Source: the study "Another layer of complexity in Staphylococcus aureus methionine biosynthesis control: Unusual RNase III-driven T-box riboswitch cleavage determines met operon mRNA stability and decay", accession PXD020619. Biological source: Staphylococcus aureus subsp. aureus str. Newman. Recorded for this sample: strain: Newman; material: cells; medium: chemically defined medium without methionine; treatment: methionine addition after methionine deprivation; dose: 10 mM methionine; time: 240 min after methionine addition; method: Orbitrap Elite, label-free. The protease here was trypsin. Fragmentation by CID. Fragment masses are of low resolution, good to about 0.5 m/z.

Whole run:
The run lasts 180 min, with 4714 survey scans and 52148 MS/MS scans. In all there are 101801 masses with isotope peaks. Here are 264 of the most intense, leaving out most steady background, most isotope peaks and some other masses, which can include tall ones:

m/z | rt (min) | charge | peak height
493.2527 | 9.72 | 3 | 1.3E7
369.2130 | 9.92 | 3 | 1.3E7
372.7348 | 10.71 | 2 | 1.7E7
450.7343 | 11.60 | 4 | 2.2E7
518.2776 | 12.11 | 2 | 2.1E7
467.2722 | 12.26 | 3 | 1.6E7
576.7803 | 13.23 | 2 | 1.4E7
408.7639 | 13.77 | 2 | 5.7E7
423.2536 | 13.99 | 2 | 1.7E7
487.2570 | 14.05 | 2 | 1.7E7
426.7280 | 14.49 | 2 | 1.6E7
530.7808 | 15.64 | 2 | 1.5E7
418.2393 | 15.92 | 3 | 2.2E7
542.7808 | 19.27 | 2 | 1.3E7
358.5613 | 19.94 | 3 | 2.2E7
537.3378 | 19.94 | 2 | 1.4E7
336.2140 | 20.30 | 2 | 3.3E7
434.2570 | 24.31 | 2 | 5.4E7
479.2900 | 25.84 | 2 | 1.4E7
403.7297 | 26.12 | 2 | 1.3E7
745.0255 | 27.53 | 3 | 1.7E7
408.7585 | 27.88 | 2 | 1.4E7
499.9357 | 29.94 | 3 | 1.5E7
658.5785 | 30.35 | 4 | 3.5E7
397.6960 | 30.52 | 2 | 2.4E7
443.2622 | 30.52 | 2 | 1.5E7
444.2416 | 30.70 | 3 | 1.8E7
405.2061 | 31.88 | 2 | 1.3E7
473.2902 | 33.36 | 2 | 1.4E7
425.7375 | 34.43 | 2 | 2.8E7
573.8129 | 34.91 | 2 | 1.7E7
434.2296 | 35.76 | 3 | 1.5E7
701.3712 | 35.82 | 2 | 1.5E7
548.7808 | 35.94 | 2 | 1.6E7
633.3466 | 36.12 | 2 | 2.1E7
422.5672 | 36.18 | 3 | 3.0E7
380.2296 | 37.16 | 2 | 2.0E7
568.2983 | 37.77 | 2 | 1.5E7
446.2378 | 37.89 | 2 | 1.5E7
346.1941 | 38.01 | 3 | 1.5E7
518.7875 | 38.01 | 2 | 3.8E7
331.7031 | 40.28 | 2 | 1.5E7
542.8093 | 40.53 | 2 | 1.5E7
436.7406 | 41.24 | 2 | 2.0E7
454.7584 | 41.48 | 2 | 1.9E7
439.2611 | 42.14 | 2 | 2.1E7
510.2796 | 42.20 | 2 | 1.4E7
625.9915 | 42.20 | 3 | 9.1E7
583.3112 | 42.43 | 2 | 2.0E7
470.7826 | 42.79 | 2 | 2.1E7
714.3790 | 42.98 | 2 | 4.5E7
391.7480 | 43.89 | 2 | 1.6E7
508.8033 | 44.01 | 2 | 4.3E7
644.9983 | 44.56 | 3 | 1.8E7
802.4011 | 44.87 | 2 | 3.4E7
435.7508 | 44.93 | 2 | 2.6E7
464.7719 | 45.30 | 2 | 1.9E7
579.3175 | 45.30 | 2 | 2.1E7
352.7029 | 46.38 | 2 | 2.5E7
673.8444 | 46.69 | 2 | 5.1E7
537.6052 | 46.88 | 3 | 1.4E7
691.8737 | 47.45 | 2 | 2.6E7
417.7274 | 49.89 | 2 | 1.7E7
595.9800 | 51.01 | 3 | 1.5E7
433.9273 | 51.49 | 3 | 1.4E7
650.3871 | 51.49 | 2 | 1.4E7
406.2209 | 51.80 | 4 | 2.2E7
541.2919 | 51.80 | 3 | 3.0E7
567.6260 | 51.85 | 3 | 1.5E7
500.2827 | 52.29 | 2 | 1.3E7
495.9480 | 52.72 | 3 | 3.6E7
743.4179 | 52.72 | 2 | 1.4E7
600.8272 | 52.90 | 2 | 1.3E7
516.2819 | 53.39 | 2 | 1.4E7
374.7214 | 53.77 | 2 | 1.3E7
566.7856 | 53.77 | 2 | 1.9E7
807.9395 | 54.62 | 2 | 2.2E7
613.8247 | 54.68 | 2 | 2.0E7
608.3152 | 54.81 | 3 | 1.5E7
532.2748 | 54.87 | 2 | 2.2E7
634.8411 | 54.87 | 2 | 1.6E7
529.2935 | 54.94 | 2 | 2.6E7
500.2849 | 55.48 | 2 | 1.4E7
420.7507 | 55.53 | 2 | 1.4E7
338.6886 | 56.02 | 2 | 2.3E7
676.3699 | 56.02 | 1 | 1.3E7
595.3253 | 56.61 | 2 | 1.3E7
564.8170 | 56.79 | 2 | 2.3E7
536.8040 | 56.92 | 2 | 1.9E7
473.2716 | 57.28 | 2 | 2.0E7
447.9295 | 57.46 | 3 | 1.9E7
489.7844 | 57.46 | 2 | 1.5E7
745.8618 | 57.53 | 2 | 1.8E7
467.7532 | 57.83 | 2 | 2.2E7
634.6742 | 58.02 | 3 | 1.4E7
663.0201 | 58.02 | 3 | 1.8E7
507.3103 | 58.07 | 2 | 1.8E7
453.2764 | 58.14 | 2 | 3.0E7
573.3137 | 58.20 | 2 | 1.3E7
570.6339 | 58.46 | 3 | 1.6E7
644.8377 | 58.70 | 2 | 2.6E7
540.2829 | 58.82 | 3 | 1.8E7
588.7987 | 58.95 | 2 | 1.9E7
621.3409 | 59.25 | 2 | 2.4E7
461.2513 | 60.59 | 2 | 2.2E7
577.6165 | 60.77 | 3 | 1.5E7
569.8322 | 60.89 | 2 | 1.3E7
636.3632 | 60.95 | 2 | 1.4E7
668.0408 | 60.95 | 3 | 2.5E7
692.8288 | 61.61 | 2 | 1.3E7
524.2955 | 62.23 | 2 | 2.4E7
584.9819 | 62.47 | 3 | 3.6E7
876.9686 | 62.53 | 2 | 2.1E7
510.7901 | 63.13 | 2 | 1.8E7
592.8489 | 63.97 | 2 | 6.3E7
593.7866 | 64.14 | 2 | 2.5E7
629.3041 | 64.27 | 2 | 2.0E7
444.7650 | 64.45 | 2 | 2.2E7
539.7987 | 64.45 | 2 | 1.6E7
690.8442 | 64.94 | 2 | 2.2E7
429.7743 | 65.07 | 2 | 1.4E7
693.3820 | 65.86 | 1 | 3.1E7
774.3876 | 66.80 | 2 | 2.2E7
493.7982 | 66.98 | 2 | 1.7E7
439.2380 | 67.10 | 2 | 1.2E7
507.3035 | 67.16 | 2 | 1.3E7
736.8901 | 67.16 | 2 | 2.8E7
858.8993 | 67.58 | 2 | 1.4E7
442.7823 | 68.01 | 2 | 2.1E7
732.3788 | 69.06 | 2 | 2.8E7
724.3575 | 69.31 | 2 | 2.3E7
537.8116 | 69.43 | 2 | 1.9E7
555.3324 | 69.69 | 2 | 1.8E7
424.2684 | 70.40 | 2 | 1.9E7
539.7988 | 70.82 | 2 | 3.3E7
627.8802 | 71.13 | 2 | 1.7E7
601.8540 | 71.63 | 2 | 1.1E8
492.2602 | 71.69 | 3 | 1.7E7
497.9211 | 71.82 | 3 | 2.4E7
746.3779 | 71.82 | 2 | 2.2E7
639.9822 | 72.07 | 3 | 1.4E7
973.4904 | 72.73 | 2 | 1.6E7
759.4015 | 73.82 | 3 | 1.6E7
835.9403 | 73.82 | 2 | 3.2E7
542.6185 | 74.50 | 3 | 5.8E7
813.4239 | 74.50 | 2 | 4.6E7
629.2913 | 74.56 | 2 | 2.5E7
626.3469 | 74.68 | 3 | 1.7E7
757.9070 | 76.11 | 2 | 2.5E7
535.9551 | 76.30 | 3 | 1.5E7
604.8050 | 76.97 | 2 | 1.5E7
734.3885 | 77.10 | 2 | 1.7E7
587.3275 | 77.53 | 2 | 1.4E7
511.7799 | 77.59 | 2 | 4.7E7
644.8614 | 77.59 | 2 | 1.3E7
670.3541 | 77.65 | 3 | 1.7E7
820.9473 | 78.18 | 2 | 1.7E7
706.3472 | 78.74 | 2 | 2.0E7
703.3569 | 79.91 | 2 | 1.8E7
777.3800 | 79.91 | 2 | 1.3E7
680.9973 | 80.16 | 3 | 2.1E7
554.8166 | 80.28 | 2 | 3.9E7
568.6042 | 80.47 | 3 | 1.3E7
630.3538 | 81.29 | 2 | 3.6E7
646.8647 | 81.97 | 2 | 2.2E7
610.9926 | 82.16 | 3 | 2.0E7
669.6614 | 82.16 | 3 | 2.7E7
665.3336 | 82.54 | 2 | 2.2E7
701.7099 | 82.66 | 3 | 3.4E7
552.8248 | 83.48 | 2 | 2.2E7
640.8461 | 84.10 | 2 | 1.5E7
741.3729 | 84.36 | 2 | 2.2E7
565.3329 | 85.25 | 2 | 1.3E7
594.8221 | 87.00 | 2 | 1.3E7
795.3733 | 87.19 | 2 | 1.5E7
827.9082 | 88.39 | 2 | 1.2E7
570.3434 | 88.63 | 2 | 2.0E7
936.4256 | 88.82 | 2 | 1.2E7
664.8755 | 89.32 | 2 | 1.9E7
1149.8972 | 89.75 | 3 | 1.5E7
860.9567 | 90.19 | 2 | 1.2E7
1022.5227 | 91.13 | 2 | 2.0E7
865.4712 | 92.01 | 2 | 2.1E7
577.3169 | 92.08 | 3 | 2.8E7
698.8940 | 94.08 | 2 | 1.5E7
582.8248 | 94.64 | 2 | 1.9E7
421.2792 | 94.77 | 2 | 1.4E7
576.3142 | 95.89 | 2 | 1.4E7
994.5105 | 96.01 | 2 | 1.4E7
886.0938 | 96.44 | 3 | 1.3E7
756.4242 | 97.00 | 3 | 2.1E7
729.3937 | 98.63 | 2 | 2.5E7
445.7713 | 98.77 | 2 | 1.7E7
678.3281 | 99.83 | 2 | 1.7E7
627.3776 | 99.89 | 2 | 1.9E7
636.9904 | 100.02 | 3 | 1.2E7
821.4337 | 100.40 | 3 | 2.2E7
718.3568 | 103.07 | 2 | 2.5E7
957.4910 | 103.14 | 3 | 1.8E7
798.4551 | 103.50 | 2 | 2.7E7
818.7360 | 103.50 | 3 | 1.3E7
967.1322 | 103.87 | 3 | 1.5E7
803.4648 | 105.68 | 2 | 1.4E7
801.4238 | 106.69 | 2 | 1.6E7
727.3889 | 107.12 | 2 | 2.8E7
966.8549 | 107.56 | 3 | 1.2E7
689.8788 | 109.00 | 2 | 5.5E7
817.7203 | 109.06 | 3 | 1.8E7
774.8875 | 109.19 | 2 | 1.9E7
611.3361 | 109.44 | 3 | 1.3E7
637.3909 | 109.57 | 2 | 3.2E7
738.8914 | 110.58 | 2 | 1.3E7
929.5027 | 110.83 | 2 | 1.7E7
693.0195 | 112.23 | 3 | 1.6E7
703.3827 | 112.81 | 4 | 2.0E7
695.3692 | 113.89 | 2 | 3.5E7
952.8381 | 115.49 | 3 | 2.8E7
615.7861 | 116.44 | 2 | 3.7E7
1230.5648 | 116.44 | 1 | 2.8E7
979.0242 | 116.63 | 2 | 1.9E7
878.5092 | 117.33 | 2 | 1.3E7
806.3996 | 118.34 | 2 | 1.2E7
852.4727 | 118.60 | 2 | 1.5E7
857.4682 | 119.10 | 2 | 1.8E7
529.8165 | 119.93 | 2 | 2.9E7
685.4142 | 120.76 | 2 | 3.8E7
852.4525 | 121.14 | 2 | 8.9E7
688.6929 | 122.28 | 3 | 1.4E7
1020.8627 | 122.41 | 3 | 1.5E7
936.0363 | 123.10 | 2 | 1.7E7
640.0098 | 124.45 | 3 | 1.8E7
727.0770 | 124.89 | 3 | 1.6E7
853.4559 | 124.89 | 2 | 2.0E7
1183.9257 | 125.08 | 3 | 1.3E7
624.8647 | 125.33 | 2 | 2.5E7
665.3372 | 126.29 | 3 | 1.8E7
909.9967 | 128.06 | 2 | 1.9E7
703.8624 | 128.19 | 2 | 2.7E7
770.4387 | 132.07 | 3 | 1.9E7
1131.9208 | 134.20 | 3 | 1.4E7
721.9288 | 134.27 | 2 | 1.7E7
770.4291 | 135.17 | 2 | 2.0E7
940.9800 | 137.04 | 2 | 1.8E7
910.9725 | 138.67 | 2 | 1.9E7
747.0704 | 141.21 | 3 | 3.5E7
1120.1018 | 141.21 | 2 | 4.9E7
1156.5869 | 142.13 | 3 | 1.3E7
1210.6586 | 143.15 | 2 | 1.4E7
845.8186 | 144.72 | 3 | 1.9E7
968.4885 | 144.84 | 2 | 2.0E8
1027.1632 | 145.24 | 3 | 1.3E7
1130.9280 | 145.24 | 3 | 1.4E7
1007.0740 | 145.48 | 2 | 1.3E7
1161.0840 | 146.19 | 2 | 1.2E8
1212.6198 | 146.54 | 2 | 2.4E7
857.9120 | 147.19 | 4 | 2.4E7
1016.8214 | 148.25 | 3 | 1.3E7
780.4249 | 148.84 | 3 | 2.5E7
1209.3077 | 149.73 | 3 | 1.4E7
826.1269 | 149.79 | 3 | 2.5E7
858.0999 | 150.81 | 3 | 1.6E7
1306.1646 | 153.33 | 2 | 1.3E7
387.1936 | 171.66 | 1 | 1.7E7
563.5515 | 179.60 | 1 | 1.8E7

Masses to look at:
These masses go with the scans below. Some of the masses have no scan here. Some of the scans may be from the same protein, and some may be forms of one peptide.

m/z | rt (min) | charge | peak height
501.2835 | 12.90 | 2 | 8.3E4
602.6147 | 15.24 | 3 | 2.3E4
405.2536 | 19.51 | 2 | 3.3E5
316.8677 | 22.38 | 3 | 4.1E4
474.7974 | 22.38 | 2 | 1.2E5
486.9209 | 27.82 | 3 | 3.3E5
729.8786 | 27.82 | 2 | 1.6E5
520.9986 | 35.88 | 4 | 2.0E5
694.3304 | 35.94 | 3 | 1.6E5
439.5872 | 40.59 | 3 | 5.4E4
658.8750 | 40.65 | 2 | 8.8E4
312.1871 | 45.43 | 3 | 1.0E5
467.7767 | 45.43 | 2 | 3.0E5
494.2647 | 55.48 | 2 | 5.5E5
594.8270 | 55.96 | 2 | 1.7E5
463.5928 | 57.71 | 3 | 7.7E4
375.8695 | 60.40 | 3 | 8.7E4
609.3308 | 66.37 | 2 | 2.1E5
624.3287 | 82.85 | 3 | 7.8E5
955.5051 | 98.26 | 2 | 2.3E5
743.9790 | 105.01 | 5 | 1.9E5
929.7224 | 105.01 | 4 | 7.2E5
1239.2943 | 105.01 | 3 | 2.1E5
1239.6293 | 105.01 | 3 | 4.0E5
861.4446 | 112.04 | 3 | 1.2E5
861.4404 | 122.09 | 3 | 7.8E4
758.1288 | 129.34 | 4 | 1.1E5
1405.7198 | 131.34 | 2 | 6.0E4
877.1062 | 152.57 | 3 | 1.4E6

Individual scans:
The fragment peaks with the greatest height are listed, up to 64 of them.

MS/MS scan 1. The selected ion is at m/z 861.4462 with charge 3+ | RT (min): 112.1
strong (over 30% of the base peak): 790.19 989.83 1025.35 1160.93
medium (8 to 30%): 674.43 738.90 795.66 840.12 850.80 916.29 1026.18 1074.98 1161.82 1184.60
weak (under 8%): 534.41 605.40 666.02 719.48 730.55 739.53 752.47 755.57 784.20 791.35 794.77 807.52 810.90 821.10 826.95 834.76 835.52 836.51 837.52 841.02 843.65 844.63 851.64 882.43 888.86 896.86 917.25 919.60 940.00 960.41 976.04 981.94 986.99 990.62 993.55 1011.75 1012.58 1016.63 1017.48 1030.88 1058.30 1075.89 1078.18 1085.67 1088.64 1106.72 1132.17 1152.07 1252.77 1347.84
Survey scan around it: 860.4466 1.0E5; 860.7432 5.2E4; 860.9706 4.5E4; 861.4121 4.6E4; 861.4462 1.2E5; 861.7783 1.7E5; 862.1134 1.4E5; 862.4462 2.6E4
Rank 1: YVGDVAFLQIEPVEGELNYNK[Carbamidomethyl]K 25%
Annotated peaks: 674.43 y11^2, 738.90 y12^2, 752.47 b7, 795.66 y13^2, 850.80 y14-H2O^2 or y14-NH3^2, 916.29 y15^2, 989.83 y16^2, 993.55 b9, 1025.35 y17^2, 1074.98 y18^2, 1106.72 b10, 1132.17 y19^2, 1160.93 y20^2, 1347.84 y11

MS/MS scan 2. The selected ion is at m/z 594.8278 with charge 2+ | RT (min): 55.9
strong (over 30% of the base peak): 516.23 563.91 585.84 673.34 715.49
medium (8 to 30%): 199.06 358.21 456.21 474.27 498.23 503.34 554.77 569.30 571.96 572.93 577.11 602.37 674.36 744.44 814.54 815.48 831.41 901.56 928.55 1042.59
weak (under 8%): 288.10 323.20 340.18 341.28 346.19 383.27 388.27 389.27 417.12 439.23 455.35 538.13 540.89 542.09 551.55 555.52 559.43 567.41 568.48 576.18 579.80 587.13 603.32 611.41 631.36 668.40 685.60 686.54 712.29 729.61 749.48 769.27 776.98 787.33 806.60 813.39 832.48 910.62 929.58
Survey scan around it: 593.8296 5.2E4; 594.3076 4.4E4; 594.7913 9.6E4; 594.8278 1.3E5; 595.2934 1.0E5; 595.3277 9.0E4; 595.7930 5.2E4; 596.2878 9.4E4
Rank 1: TGESVIVNEIK 99%
Annotated peaks: 288.10 b3, 358.21 y6^2 or b4-NH3, 389.27 y3, 456.21 b5-H2O, 474.27 b5, 503.34 y4, 516.23 y9^2, 569.30 b6-H2O, 585.84 p-H2O^2, 602.37 y5, 603.32 y5 iso1, 668.40 b7-H2O, 715.49 y6, 814.54 y7, 815.48 y7 iso1, 901.56 y8, 1042.59 b10

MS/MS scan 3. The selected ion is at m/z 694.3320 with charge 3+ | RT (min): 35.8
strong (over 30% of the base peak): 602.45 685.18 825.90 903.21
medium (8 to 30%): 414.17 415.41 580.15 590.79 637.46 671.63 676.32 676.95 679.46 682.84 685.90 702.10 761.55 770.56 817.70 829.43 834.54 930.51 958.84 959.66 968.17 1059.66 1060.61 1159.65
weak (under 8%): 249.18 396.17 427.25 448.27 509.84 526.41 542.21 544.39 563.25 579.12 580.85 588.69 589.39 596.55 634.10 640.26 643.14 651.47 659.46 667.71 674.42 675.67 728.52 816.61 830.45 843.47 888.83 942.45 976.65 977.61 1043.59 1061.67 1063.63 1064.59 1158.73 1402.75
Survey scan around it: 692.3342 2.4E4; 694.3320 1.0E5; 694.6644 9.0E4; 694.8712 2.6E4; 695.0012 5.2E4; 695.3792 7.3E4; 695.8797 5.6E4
Rank 1: YLHQHPELSFHEDETAK 99%
Annotated peaks: 249.18 a2, 396.17 b3-H2O, 414.17 b3, 415.41 y7^2, 448.27 y4, 509.84 b8^2, 542.21 b4, 544.39 b9-H2O^2, 563.25 y5, 602.45 y15^3, 674.42 y6-H2O, 679.46 b5, 702.10 y12^2, 761.55 y13-H2O^2, 770.56 y13^2, 817.70 b13^2, 829.43 y7, 830.45 y7 iso1, 834.54 y14^2, 903.21 y15^2, 968.17 b16^2, 976.65 y8, 977.61 y8 iso1, 1063.63 y9, 1064.59 y9 iso1, 1159.65 y10-NH3, 1402.75 y12

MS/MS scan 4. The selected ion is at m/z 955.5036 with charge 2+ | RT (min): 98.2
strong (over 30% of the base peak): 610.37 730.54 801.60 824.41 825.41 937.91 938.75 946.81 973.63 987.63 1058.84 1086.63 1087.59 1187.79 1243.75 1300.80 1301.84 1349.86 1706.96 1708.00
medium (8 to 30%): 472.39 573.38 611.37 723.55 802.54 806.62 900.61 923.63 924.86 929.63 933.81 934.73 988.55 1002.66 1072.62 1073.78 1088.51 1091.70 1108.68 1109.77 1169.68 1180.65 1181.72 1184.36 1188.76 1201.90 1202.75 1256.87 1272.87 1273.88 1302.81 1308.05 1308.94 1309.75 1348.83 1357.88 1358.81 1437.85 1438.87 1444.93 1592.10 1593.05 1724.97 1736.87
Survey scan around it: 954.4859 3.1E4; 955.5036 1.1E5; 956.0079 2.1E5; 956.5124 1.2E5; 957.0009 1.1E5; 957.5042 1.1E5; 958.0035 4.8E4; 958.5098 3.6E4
Rank 1: RLSPFETGVVTIGSFDGK 99%
Annotated peaks: 573.38 a5, 610.37 y6, 611.37 y6 iso1, 723.55 y7, 730.54 b6, 824.41 y8, 825.41 y8 iso1, 923.63 y9, 946.81 p-H2O^2, 987.63 b9, 988.55 b9 iso1, 1086.63 b10, 1169.68 b11-H2O, 1180.65 y12, 1181.72 y12 iso1, 1187.79 b11, 1188.76 b11 iso1, 1300.80 b12, 1301.84 b12 iso1, 1309.75 y13, 1357.88 b13, 1358.81 b13 iso1, 1438.87 y14-H2O, 1444.93 b14, 1592.10 b15, 1593.05 b15 iso1, 1706.96 b16, 1708.00 b16 iso1, 1736.87 y17-NH3

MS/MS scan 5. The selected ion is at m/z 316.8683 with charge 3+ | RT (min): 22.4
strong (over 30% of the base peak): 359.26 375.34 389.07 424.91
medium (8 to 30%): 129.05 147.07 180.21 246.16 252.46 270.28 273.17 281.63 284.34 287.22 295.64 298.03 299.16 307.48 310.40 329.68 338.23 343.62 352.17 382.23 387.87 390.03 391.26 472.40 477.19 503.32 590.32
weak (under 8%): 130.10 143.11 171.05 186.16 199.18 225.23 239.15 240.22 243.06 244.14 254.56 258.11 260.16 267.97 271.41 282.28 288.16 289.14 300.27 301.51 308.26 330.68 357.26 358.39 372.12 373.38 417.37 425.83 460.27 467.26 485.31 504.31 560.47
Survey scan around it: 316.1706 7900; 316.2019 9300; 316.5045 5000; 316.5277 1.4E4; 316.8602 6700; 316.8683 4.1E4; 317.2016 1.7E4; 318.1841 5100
Rank 1: GKYQILVK 99%
Annotated peaks: 129.05 y1-H2O, 147.07 y1, 180.21 y3^2, 186.16 b2, 239.15 b4^2, 246.16 y2, 295.64 b5^2, 352.17 b6^2, 359.26 y3, 382.23 y6^2, 472.40 y4, 477.19 b4, 590.32 b5

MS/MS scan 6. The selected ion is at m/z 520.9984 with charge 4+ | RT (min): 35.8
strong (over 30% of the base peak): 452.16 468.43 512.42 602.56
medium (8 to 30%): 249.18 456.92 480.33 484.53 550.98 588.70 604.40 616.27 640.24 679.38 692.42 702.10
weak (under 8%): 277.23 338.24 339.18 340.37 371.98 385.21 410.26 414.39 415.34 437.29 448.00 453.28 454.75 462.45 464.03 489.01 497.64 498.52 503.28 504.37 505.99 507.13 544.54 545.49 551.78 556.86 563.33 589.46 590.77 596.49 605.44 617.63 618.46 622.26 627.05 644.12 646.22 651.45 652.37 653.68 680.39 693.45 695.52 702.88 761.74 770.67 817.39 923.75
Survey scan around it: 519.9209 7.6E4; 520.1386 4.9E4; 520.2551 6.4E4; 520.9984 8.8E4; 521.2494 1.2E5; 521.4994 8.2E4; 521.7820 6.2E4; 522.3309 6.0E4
The same neutral mass as scan 3, in a different charge state and at about the same time. Recurring here: scan 3's b3, b5, y5, y12^2 and y15^3.
Rank 1: YLHQHPELSFHEDETAK 99%
Annotated peaks: 249.18 a2, 277.23 b2, 414.39 b3, 468.43 y12^3, 550.98 y14-H2O^3 or y14-NH3^3, 563.33 y5, 588.70 y10^2 or b14^3, 602.56 y15^3, 679.38 b5, 680.39 b5 iso1, 692.42 y6, 693.45 y6 iso1, 702.10 y12^2

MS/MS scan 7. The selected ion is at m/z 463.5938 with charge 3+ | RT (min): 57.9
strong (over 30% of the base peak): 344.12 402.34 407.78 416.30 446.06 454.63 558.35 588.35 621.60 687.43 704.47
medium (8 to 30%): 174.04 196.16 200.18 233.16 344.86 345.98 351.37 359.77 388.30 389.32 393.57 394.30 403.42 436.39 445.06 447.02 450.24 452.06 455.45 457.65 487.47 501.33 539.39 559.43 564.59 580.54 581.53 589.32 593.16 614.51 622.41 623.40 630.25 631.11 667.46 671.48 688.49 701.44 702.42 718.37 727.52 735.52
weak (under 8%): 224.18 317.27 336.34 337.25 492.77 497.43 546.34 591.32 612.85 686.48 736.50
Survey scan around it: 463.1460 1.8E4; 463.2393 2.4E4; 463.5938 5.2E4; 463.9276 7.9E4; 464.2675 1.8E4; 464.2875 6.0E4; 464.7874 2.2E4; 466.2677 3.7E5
Rank 1: FGNRNELGIALGK 99%
Annotated peaks: 317.27 y3, 336.34 y7^2, 359.77 b6^2, 388.30 y4, 416.30 b7^2, 445.06 b8^2, 501.33 y5 or b9^2, 558.35 y6, 559.43 y6 iso1, 593.16 y11^2 or b11^2, 621.60 y12^2, 671.48 y7, 718.37 b6

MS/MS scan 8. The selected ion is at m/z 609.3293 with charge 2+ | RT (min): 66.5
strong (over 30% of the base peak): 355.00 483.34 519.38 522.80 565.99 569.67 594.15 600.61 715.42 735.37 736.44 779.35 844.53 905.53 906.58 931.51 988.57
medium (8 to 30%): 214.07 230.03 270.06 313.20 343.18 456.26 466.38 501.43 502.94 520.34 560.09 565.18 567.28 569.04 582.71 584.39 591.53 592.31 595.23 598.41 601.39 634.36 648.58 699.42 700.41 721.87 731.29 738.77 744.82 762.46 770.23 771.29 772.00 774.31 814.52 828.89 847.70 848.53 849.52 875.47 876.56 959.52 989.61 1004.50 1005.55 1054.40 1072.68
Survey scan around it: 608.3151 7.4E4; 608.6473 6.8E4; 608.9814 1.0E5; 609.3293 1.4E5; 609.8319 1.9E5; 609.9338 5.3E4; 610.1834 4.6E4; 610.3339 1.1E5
Rank 1: VNVGITDPGFAK 99%
Annotated peaks: 214.07 b2, 313.20 b3, 466.38 b5-NH3, 483.34 b5, 502.94 y10^2, 519.38 y5, 520.34 y5 iso1, 567.28 b6-NH3, 584.39 b6, 600.61 p-H2O^2, 634.36 y6, 699.42 b7, 700.41 b7 iso1, 735.37 y7, 736.44 y7 iso1, 848.53 y8, 849.52 y8 iso1, 905.53 y9, 906.58 y9 iso1, 1004.50 y10, 1005.55 y10 iso1

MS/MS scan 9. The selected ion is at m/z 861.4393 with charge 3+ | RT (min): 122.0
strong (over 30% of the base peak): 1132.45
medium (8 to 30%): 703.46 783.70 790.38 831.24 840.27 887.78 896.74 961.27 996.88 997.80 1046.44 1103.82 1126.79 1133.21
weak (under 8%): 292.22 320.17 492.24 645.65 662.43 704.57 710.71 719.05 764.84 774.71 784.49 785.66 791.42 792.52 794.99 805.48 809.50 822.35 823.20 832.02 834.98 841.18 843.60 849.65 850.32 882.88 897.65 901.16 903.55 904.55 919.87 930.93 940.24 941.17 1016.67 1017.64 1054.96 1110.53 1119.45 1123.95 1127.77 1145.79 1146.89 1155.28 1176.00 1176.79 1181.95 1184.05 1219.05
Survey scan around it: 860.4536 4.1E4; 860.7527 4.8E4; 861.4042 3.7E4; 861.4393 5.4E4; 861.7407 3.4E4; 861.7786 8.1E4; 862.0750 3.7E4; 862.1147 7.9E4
Rank 1: [Carbamidomethyl]-YVGDVAFLQIEPVEGELNYNKK 80%
Annotated peaks: 292.22 a2, 320.17 b2, 492.24 b4, 662.43 b6, 831.24 y14^2, 887.78 y15^2, 961.27 y16^2, 996.88 y17^2, 1046.44 y18^2, 1103.82 y19^2, 1132.45 y20^2

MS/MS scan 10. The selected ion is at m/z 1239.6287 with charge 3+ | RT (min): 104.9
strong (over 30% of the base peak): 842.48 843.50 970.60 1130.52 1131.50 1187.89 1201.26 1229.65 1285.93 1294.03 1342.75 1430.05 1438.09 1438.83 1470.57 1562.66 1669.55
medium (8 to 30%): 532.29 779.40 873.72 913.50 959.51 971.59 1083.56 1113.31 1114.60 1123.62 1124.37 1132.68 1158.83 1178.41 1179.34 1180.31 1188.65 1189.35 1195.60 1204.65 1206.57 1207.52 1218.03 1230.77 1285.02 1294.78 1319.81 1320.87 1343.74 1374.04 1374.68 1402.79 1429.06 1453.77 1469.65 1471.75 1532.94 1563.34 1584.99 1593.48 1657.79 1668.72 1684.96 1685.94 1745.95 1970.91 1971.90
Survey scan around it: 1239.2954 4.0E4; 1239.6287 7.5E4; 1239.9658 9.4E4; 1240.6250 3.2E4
Rank 1: DKHPDADKLSVLNVNVGNDTLQ[Deamidated]IVC[Carbamidomethyl]GAPNVEAGQK 35% or DKHPDADKLSVLNVNVGN[Deamidated]DTLQIVC[Carbamidomethyl]GAPNVEAGQK 25% or DKHPDADKLSVLN[Deamidated]VNVGNDTLQIVC[Carbamidomethyl]GAPNVEAGQK 15% or DKHPDADKLSVLNVN[Deamidated]VGNDTLQIVC[Carbamidomethyl]GAPNVEAGQK 15%
Localization is not certain.
Annotated peaks (first sequence): 532.29 y5, 779.40 b7, 842.48 y8, 843.50 y8 iso1, 873.72 b16^2, 913.50 y9, 970.60 y10, 971.59 y10 iso1, 1113.31 y32^3, 1114.60 b21-H2O^2, 1123.62 b21^2, 1130.52 y11, 1131.50 y11 iso1, 1158.83 y33^3, 1179.34 b22-H2O^2, 1187.89 b22^2, 1201.26 y34^3, 1206.57 b11, 1229.65 y12, 1230.77 y12 iso1, 1294.03 b24^2, 1319.81 b12, 1320.87 b12 iso1, 1342.75 y13, 1343.74 y13 iso1, 1374.04 b25^2, 1402.79 b26^2, 1438.09 b27^2, 1453.77 y14-H2O, 1469.65 y28^2, 1471.75 y14, 1532.94 b14, 1562.66 y30^2, 1584.99 y15 or b30-NH3^2, 1593.48 b30^2, 1657.79 b31^2, 1685.94 y16, 1745.95 b16

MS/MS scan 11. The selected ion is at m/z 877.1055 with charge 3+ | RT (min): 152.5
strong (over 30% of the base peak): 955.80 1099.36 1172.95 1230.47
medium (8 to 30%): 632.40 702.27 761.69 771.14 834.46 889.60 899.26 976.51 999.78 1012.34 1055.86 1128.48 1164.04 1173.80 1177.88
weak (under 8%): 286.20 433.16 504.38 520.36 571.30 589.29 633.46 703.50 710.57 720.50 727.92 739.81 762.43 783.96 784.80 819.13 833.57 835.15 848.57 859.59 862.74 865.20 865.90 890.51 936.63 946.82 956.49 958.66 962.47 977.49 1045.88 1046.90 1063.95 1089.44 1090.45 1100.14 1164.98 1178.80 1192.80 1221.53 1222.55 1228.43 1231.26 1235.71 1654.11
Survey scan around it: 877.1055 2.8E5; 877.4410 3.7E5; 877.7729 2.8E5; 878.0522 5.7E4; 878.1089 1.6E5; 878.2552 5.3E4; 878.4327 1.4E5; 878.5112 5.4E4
Rank 1: unassigned

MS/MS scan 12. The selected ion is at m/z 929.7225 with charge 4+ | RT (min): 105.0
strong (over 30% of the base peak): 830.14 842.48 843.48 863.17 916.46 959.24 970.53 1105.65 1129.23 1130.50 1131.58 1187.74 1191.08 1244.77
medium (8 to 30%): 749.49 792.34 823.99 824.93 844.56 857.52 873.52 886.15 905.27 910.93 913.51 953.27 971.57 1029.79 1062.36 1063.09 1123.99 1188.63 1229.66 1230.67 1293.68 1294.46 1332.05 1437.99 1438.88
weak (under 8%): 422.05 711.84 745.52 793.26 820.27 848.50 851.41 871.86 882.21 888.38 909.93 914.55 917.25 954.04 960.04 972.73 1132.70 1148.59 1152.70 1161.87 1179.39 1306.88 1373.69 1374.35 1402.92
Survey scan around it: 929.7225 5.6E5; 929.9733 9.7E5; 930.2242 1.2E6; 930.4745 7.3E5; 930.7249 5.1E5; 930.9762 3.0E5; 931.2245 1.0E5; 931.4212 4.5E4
Rank 1: DKHPDADKLSVLNVNVGNDTLQIVC[Carbamidomethyl]GAPNVEAGQK 90%
Annotated peaks: 422.05 y8^2, 745.52 y7, 749.49 b21^3, 792.34 b22^3 or y15^2, 823.99 b15^2 or b23-H2O^3, 830.14 b23^3, 842.48 y8, 843.48 y8 iso1, 863.17 b24^3, 873.52 b16^2, 913.51 y9, 914.55 y9 iso1, 916.46 b25^3, 959.24 b18^2, 970.53 y10, 971.57 y10 iso1, 1062.36 b30^3, 1105.65 b31^3, 1123.99 b21^2, 1129.23 b32^3, 1130.50 y11, 1131.58 y11 iso1, 1187.74 b22^2, 1229.66 y12, 1230.67 y12 iso1, 1293.68 b24^2, 1373.69 b25^2, 1437.99 b27^2

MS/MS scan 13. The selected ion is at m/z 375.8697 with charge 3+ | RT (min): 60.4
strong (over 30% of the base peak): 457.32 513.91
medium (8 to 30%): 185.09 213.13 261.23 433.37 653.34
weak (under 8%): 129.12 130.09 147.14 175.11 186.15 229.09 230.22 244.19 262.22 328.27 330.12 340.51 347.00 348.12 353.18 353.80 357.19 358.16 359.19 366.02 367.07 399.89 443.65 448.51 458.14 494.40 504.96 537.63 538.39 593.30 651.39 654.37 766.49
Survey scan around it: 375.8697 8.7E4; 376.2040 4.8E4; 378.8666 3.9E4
Rank 1: VIDFFKDNK 99%
Annotated peaks: 185.09 a2, 213.13 b2, 261.23 y2, 358.16 y3-H2O, 399.89 y6^2, 433.37 b7^2, 448.51 y7-H2O^2, 457.32 y7^2, 513.91 y8^2

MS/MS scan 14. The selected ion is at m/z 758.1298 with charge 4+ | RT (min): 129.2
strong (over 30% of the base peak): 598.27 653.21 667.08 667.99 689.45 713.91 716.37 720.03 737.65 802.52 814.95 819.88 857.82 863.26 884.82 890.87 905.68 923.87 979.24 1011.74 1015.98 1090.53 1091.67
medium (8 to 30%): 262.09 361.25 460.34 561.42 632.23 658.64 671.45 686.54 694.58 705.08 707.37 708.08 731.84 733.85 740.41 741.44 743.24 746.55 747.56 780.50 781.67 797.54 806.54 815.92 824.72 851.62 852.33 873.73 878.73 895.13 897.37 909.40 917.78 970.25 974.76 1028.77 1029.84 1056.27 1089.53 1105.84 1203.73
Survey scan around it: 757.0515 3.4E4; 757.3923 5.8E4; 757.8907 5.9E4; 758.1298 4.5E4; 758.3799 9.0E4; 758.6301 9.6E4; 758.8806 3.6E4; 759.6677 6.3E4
Rank 1: GGHGSSPHMANDAIVAGSYFVTALQTVVSR 99%
Annotated peaks: 262.09 y2, 361.25 y3, 460.34 y4, 561.42 y5, 653.21 b20^3, 667.08 b14^2, 671.45 y6-H2O, 689.45 y6, 707.37 b15-H2O^2, 716.37 b15^2, 720.03 b22^3, 780.50 b17^2, 802.52 y7, 873.73 y8, 905.68 b19^2, 974.76 y9, 979.24 b20^2, 1028.77 b21^2, 1056.27 y20^2, 1203.73 y11-NH3

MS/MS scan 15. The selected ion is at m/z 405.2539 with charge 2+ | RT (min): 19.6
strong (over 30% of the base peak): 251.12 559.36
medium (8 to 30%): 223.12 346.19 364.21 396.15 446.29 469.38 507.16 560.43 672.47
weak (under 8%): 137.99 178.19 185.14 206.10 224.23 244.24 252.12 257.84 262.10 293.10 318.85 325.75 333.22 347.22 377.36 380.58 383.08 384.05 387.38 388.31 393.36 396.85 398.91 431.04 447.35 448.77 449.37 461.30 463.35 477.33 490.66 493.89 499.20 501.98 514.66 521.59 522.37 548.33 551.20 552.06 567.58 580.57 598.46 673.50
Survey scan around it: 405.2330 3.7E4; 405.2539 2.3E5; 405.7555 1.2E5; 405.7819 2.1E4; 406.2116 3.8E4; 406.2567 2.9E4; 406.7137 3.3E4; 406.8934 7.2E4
Rank 1: HLIIASR 99%
Annotated peaks: 223.12 a2, 251.12 b2, 333.22 y3, 346.19 b3-H2O, 364.21 b3, 396.15 p-H2O^2, 446.29 y4, 447.35 y4 iso1, 477.33 b4, 559.36 y5, 560.43 y5 iso1, 672.47 y6, 673.50 y6 iso1

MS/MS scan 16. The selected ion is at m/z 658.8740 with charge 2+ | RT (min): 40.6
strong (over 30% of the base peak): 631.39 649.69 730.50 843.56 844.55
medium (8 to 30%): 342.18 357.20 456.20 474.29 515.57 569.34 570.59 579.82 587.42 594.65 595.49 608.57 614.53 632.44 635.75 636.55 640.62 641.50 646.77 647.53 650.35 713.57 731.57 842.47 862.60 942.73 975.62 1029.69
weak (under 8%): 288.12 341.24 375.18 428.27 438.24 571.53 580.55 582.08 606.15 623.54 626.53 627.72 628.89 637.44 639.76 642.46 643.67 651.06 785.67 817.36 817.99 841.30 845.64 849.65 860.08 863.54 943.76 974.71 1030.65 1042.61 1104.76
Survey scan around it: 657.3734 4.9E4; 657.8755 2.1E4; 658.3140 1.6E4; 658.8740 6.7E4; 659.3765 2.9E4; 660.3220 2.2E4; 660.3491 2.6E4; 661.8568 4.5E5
Relative to scan 2, the neutral mass is about 128.09 Da heavier. Shared peaks include scan 2's b3, b5 and b10. Shifted by that mass: scan 2's y4 to 631.39 (y5 here), y5 to 730.50 (y6 here), y6 to 843.56 (y7 here), y7 to 942.73 (y8 here), y8 to 1029.69 (y9 here).
Rank 1: TGESVIVNEIKK 99%
Annotated peaks: 288.12 b3, 357.20 b4-H2O, 375.18 b4, 456.20 b5-H2O, 474.29 b5, 515.57 y9^2, 569.34 b6-H2O, 579.82 y10^2, 587.42 b6, 608.57 y11^2, 631.39 y5, 632.44 y5 iso1, 649.69 p-H2O^2, 730.50 y6, 731.57 y6 iso1, 843.56 y7, 844.55 y7 iso1, 942.73 y8, 943.76 y8 iso1, 1029.69 y9, 1030.65 y9 iso1, 1042.61 b10

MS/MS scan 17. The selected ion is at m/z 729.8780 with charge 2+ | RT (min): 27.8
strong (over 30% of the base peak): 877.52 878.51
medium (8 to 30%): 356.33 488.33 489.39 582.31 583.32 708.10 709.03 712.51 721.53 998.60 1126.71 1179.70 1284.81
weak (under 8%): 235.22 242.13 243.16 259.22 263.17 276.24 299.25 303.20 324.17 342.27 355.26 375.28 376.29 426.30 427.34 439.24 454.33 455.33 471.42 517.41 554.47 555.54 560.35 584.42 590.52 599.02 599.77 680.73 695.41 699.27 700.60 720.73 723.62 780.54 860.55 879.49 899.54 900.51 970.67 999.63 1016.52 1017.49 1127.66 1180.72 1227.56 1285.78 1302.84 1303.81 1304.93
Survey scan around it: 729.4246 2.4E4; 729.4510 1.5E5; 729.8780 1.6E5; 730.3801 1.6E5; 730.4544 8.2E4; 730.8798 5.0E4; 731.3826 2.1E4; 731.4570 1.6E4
Rank 1: VYYRPGYVQTGR 99%
Annotated peaks: 235.22 a2, 263.17 b2, 426.30 b3, 517.41 y9^2, 554.47 a4, 560.35 y5, 582.31 b4, 583.32 b4 iso1, 599.02 y10^2, 780.54 y7, 860.55 y8-NH3, 877.52 y8, 878.51 y8 iso1, 899.54 b7, 998.60 b8, 999.63 b8 iso1, 1016.52 y9-NH3, 1017.49 y9-NH3 iso1, 1126.71 b9, 1127.66 b9 iso1, 1179.70 y10-NH3, 1180.72 y10-NH3 iso1, 1227.56 b10, 1284.81 b11, 1285.78 b11 iso1

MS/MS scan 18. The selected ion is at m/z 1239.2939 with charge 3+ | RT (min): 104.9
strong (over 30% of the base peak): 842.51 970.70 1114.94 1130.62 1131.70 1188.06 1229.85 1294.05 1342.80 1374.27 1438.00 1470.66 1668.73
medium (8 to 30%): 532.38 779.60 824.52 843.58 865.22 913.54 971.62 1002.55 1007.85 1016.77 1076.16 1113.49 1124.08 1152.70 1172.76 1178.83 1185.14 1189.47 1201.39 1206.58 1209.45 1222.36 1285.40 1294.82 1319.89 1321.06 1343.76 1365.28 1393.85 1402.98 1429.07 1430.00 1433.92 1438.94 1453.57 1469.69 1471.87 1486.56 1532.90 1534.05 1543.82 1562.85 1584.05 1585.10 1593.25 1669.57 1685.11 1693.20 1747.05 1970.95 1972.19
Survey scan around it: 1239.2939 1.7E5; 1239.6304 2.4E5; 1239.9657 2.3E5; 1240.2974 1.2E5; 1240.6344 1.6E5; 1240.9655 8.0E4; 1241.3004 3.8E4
Same neutral mass as scan 12, at another charge and at about the same time. Shared peaks include scan 12's b22^2, b24^2, b27^2, y8, y9, y10, y11 and y12.
Rank 1: DKHPDADKLSVLNVNVGNDTLQIVC[Carbamidomethyl]GAPNVEAGQK 99%
Annotated peaks: 532.38 y5, 779.60 b7, 842.51 y8, 843.58 y8 iso1, 913.54 y9, 970.70 y10, 971.62 y10 iso1, 1002.55 b9-H2O, 1007.85 b19-H2O^2, 1016.77 b19^2, 1114.94 b21-H2O^2, 1130.62 y11, 1131.70 y11 iso1, 1178.83 b22-H2O^2 or a11, 1188.06 b22^2, 1201.39 y34^3, 1206.58 b11, 1229.85 y12, 1294.05 b24^2, 1319.89 b12, 1321.06 b12 iso1, 1342.80 y13, 1343.76 y13 iso1, 1429.07 b27-H2O^2, 1433.92 b13, 1438.00 b27^2, 1469.69 y28^2, 1470.66 y14, 1486.56 b28^2, 1532.90 b14, 1534.05 b14 iso1, 1584.05 y15 or b30-H2O^2, 1593.25 b30^2, 1668.73 y32^2, 1685.11 y16, 1693.20 b32^2, 1970.95 y19

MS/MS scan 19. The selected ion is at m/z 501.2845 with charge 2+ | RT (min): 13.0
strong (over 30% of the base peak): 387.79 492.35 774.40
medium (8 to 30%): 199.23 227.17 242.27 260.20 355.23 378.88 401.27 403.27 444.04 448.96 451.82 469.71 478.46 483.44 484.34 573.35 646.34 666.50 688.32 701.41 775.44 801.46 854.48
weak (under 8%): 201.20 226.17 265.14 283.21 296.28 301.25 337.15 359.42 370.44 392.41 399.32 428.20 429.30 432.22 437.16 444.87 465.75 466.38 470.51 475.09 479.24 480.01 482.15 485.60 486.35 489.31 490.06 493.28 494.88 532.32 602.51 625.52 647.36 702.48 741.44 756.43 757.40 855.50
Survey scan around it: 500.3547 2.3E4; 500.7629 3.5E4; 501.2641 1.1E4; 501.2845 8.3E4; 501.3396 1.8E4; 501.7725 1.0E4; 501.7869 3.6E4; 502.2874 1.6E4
Rank 1: VTIDSGKPGK 99%
Annotated peaks: 201.20 b2, 283.21 y3-H2O, 296.28 b3-H2O, 301.25 y3, 401.27 a4 or y8^2, 451.82 y9^2, 486.35 y5, 492.35 p-H2O^2, 573.35 y6 or b6, 688.32 y7, 701.41 b7, 702.48 b7 iso1, 801.46 y8, 855.50 b9

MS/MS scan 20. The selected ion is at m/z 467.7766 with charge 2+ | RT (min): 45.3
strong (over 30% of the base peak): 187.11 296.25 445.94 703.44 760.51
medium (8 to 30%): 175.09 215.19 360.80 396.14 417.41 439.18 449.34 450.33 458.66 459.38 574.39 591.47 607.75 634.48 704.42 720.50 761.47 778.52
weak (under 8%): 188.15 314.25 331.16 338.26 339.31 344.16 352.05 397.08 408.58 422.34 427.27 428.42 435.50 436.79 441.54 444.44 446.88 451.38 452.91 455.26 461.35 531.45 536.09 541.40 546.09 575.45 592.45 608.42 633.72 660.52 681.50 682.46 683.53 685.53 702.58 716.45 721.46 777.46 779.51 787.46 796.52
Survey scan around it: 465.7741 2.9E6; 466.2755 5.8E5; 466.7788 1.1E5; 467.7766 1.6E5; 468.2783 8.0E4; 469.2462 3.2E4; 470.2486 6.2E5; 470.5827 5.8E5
Rank 1: TLEFLRR 95%
Annotated peaks: 175.09 y1, 187.11 a2, 215.19 b2, 296.25 y4^2, 314.25 y2-NH3, 344.16 b3, 360.80 y5^2, 417.41 y6^2, 444.44 y3, 458.66 p-H2O^2, 574.39 y4-NH3, 575.45 y4-NH3 iso1, 591.47 y4, 592.45 y4 iso1, 703.44 y5-NH3, 704.42 y5-NH3 iso1, 720.50 y5, 721.46 y5 iso1, 760.51 b6, 761.47 b6 iso1

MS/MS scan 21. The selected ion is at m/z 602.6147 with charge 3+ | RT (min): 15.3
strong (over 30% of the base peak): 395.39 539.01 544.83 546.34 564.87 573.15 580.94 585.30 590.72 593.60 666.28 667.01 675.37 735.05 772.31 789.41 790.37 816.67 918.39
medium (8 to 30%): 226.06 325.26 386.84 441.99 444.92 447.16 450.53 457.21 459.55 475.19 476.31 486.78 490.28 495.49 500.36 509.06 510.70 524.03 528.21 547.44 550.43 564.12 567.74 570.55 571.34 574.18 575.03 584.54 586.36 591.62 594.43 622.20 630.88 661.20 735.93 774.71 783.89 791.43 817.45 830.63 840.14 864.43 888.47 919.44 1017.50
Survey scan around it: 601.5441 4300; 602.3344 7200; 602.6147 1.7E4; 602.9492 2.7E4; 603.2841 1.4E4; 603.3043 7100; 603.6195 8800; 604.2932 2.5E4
Rank 1: SSYHADEQVNEAAKEK 99%
Annotated peaks: 444.92 y8^2, 447.16 a4, 457.21 b4-H2O or y4-H2O, 475.19 b4, 509.06 y9^2 or b9^2, 528.21 b5-H2O, 544.83 y14^3, 546.34 y5, 547.44 y5 iso1, 573.15 y10^2, 630.88 b11^2 or y11^2, 661.20 b6, 666.28 b12^2 or y12^2, 675.37 y6, 735.05 y13^2, 772.31 b7-H2O, 789.41 y7, 816.67 y14^2, 830.63 b15^2, 888.47 y8, 918.39 b8, 919.44 b8 iso1, 1017.50 b9

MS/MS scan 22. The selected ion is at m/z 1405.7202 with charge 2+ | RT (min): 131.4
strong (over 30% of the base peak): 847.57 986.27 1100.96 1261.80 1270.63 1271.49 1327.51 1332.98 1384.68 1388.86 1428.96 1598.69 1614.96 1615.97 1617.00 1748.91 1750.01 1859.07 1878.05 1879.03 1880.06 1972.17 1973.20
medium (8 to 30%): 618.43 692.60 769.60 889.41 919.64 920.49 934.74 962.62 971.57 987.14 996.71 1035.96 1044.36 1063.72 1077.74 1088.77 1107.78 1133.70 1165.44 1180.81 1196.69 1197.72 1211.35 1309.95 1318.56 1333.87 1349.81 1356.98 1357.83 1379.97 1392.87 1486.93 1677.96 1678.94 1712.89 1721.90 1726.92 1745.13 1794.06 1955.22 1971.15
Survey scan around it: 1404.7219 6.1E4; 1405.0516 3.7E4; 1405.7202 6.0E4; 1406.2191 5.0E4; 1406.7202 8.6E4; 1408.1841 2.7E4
Rank 1: TGLPNELDLNEPERVAESVELMNLK 90%
Annotated peaks: 618.43 y5, 986.27 y17^2, 1133.70 y10, 1196.69 b11, 1197.72 b11 iso1, 1270.63 y22^2, 1332.98 b24^2, 1388.86 y12, 1614.96 y14, 1615.97 y14 iso1, 1677.96 b15, 1678.94 b15 iso1, 1726.92 y15-NH3, 1748.91 b16, 1750.01 b16 iso1, 1878.05 b17, 1879.03 b17 iso1, 1971.15 y17

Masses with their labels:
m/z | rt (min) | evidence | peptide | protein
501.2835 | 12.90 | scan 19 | VTIDSGKPGK | Peptidase M20 dimerisation domain-containing protein (A0A0H3K5J0)
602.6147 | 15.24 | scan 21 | SSYHADEQVNEAAKEK | lipA
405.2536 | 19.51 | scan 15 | HLIIASR | ABC transporter, ATP-binding protein (A0A0H3KAR8)
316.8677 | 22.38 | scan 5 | GKYQILVK | ABC transporter, ATP-binding protein (A0A0H3KAR8)
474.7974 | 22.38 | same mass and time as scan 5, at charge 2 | GKYQILVK | ABC transporter, ATP-binding protein (A0A0H3KAR8)
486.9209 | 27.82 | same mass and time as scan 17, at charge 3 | VYYRPGYVQTGR | Peptidase M20 dimerisation domain-containing protein (A0A0H3K5J0)
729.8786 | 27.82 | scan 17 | VYYRPGYVQTGR | Peptidase M20 dimerisation domain-containing protein (A0A0H3K5J0)
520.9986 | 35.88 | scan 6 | YLHQHPELSFHEDETAK | Peptidase M20 dimerisation domain-containing protein (A0A0H3K5J0)
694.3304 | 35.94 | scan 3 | YLHQHPELSFHEDETAK | Peptidase M20 dimerisation domain-containing protein (A0A0H3K5J0)
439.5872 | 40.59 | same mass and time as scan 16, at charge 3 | TGESVIVNEIKK | rpl7AE
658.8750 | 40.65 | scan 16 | TGESVIVNEIKK | rpl7AE
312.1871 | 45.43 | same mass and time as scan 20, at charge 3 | TLEFLRR | lipA
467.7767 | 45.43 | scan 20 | TLEFLRR | lipA
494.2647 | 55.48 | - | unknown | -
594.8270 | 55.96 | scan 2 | TGESVIVNEIK | rpl7AE
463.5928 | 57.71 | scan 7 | FGNRNELGIALGK | rpl7AE
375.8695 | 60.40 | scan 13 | VIDFFKDNK | Glycosyl transferase, group 1 family protein (A0A0H3K7W9)
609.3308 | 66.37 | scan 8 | VNVGITDPGFAK | rpl7AE
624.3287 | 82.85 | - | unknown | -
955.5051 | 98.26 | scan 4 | RLSPFETGVVTIGSFDGK | Peptidase M20 dimerisation domain-containing protein (A0A0H3K5J0)
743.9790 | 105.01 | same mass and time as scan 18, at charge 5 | DKHPDADKLSVLNVNVGNDTLQIVC[Carbamidomethyl]GAPNVEAGQK | Uncharacterized protein (A0A0H3KDC8)
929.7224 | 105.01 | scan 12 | DKHPDADKLSVLNVNVGNDTLQIVC[Carbamidomethyl]GAPNVEAGQK | Uncharacterized protein (A0A0H3KDC8)
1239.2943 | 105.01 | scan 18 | DKHPDADKLSVLNVNVGNDTLQIVC[Carbamidomethyl]GAPNVEAGQK | Uncharacterized protein (A0A0H3KDC8)
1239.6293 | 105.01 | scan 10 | DKHPDADKLSVLNVNVGNDTLQ[Deamidated]IVC[Carbamidomethyl]GAPNVEAGQK (site uncertain) | Uncharacterized protein (A0A0H3KDC8)
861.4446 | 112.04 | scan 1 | YVGDVAFLQIEPVEGELNYNK[Carbamidomethyl]K (only a guess) | Uncharacterized protein (A0A0H3KDC8), if the peptide is right
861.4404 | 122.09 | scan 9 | [Carbamidomethyl]-YVGDVAFLQIEPVEGELNYNKK (uncertain) | Uncharacterized protein (A0A0H3KDC8), if the peptide is right
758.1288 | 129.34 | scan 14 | GGHGSSPHMANDAIVAGSYFVTALQTVVSR | Peptidase M20 dimerisation domain-containing protein (A0A0H3K5J0)
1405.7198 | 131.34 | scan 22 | TGLPNELDLNEPERVAESVELMNLK | lipA
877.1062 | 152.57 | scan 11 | unknown | -

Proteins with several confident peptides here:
- Scans 2, 7, 8 and 16: 4 peptides of Ribosomal protein L7Ae (rpl7AE, A0A0H3KCF6). These scans cover residues 21-32, 66-78 and 82-93 of its 105 residues.
- Scans 3, 4, 6, 14, 17 and 19: 5 peptides of Peptidase M20 dimerisation domain-containing protein (NWMN_0047, A0A0H3K5J0). These scans cover residues 25-41, 65-74, 177-188 and 199-246 of its 395 residues.
- Scans 5 and 15: 2 peptides of ABC transporter, ATP-binding protein (NWMN_0343, A0A0H3KAR8). These scans cover residues 237-243 and 247-254 of its 280 residues.
- Scans 20, 21 and 22: 3 peptides of Lipoyl synthase (lipA, A6QFD6). These scans cover residues 79-103, 187-193 and 280-295 of its 305 residues.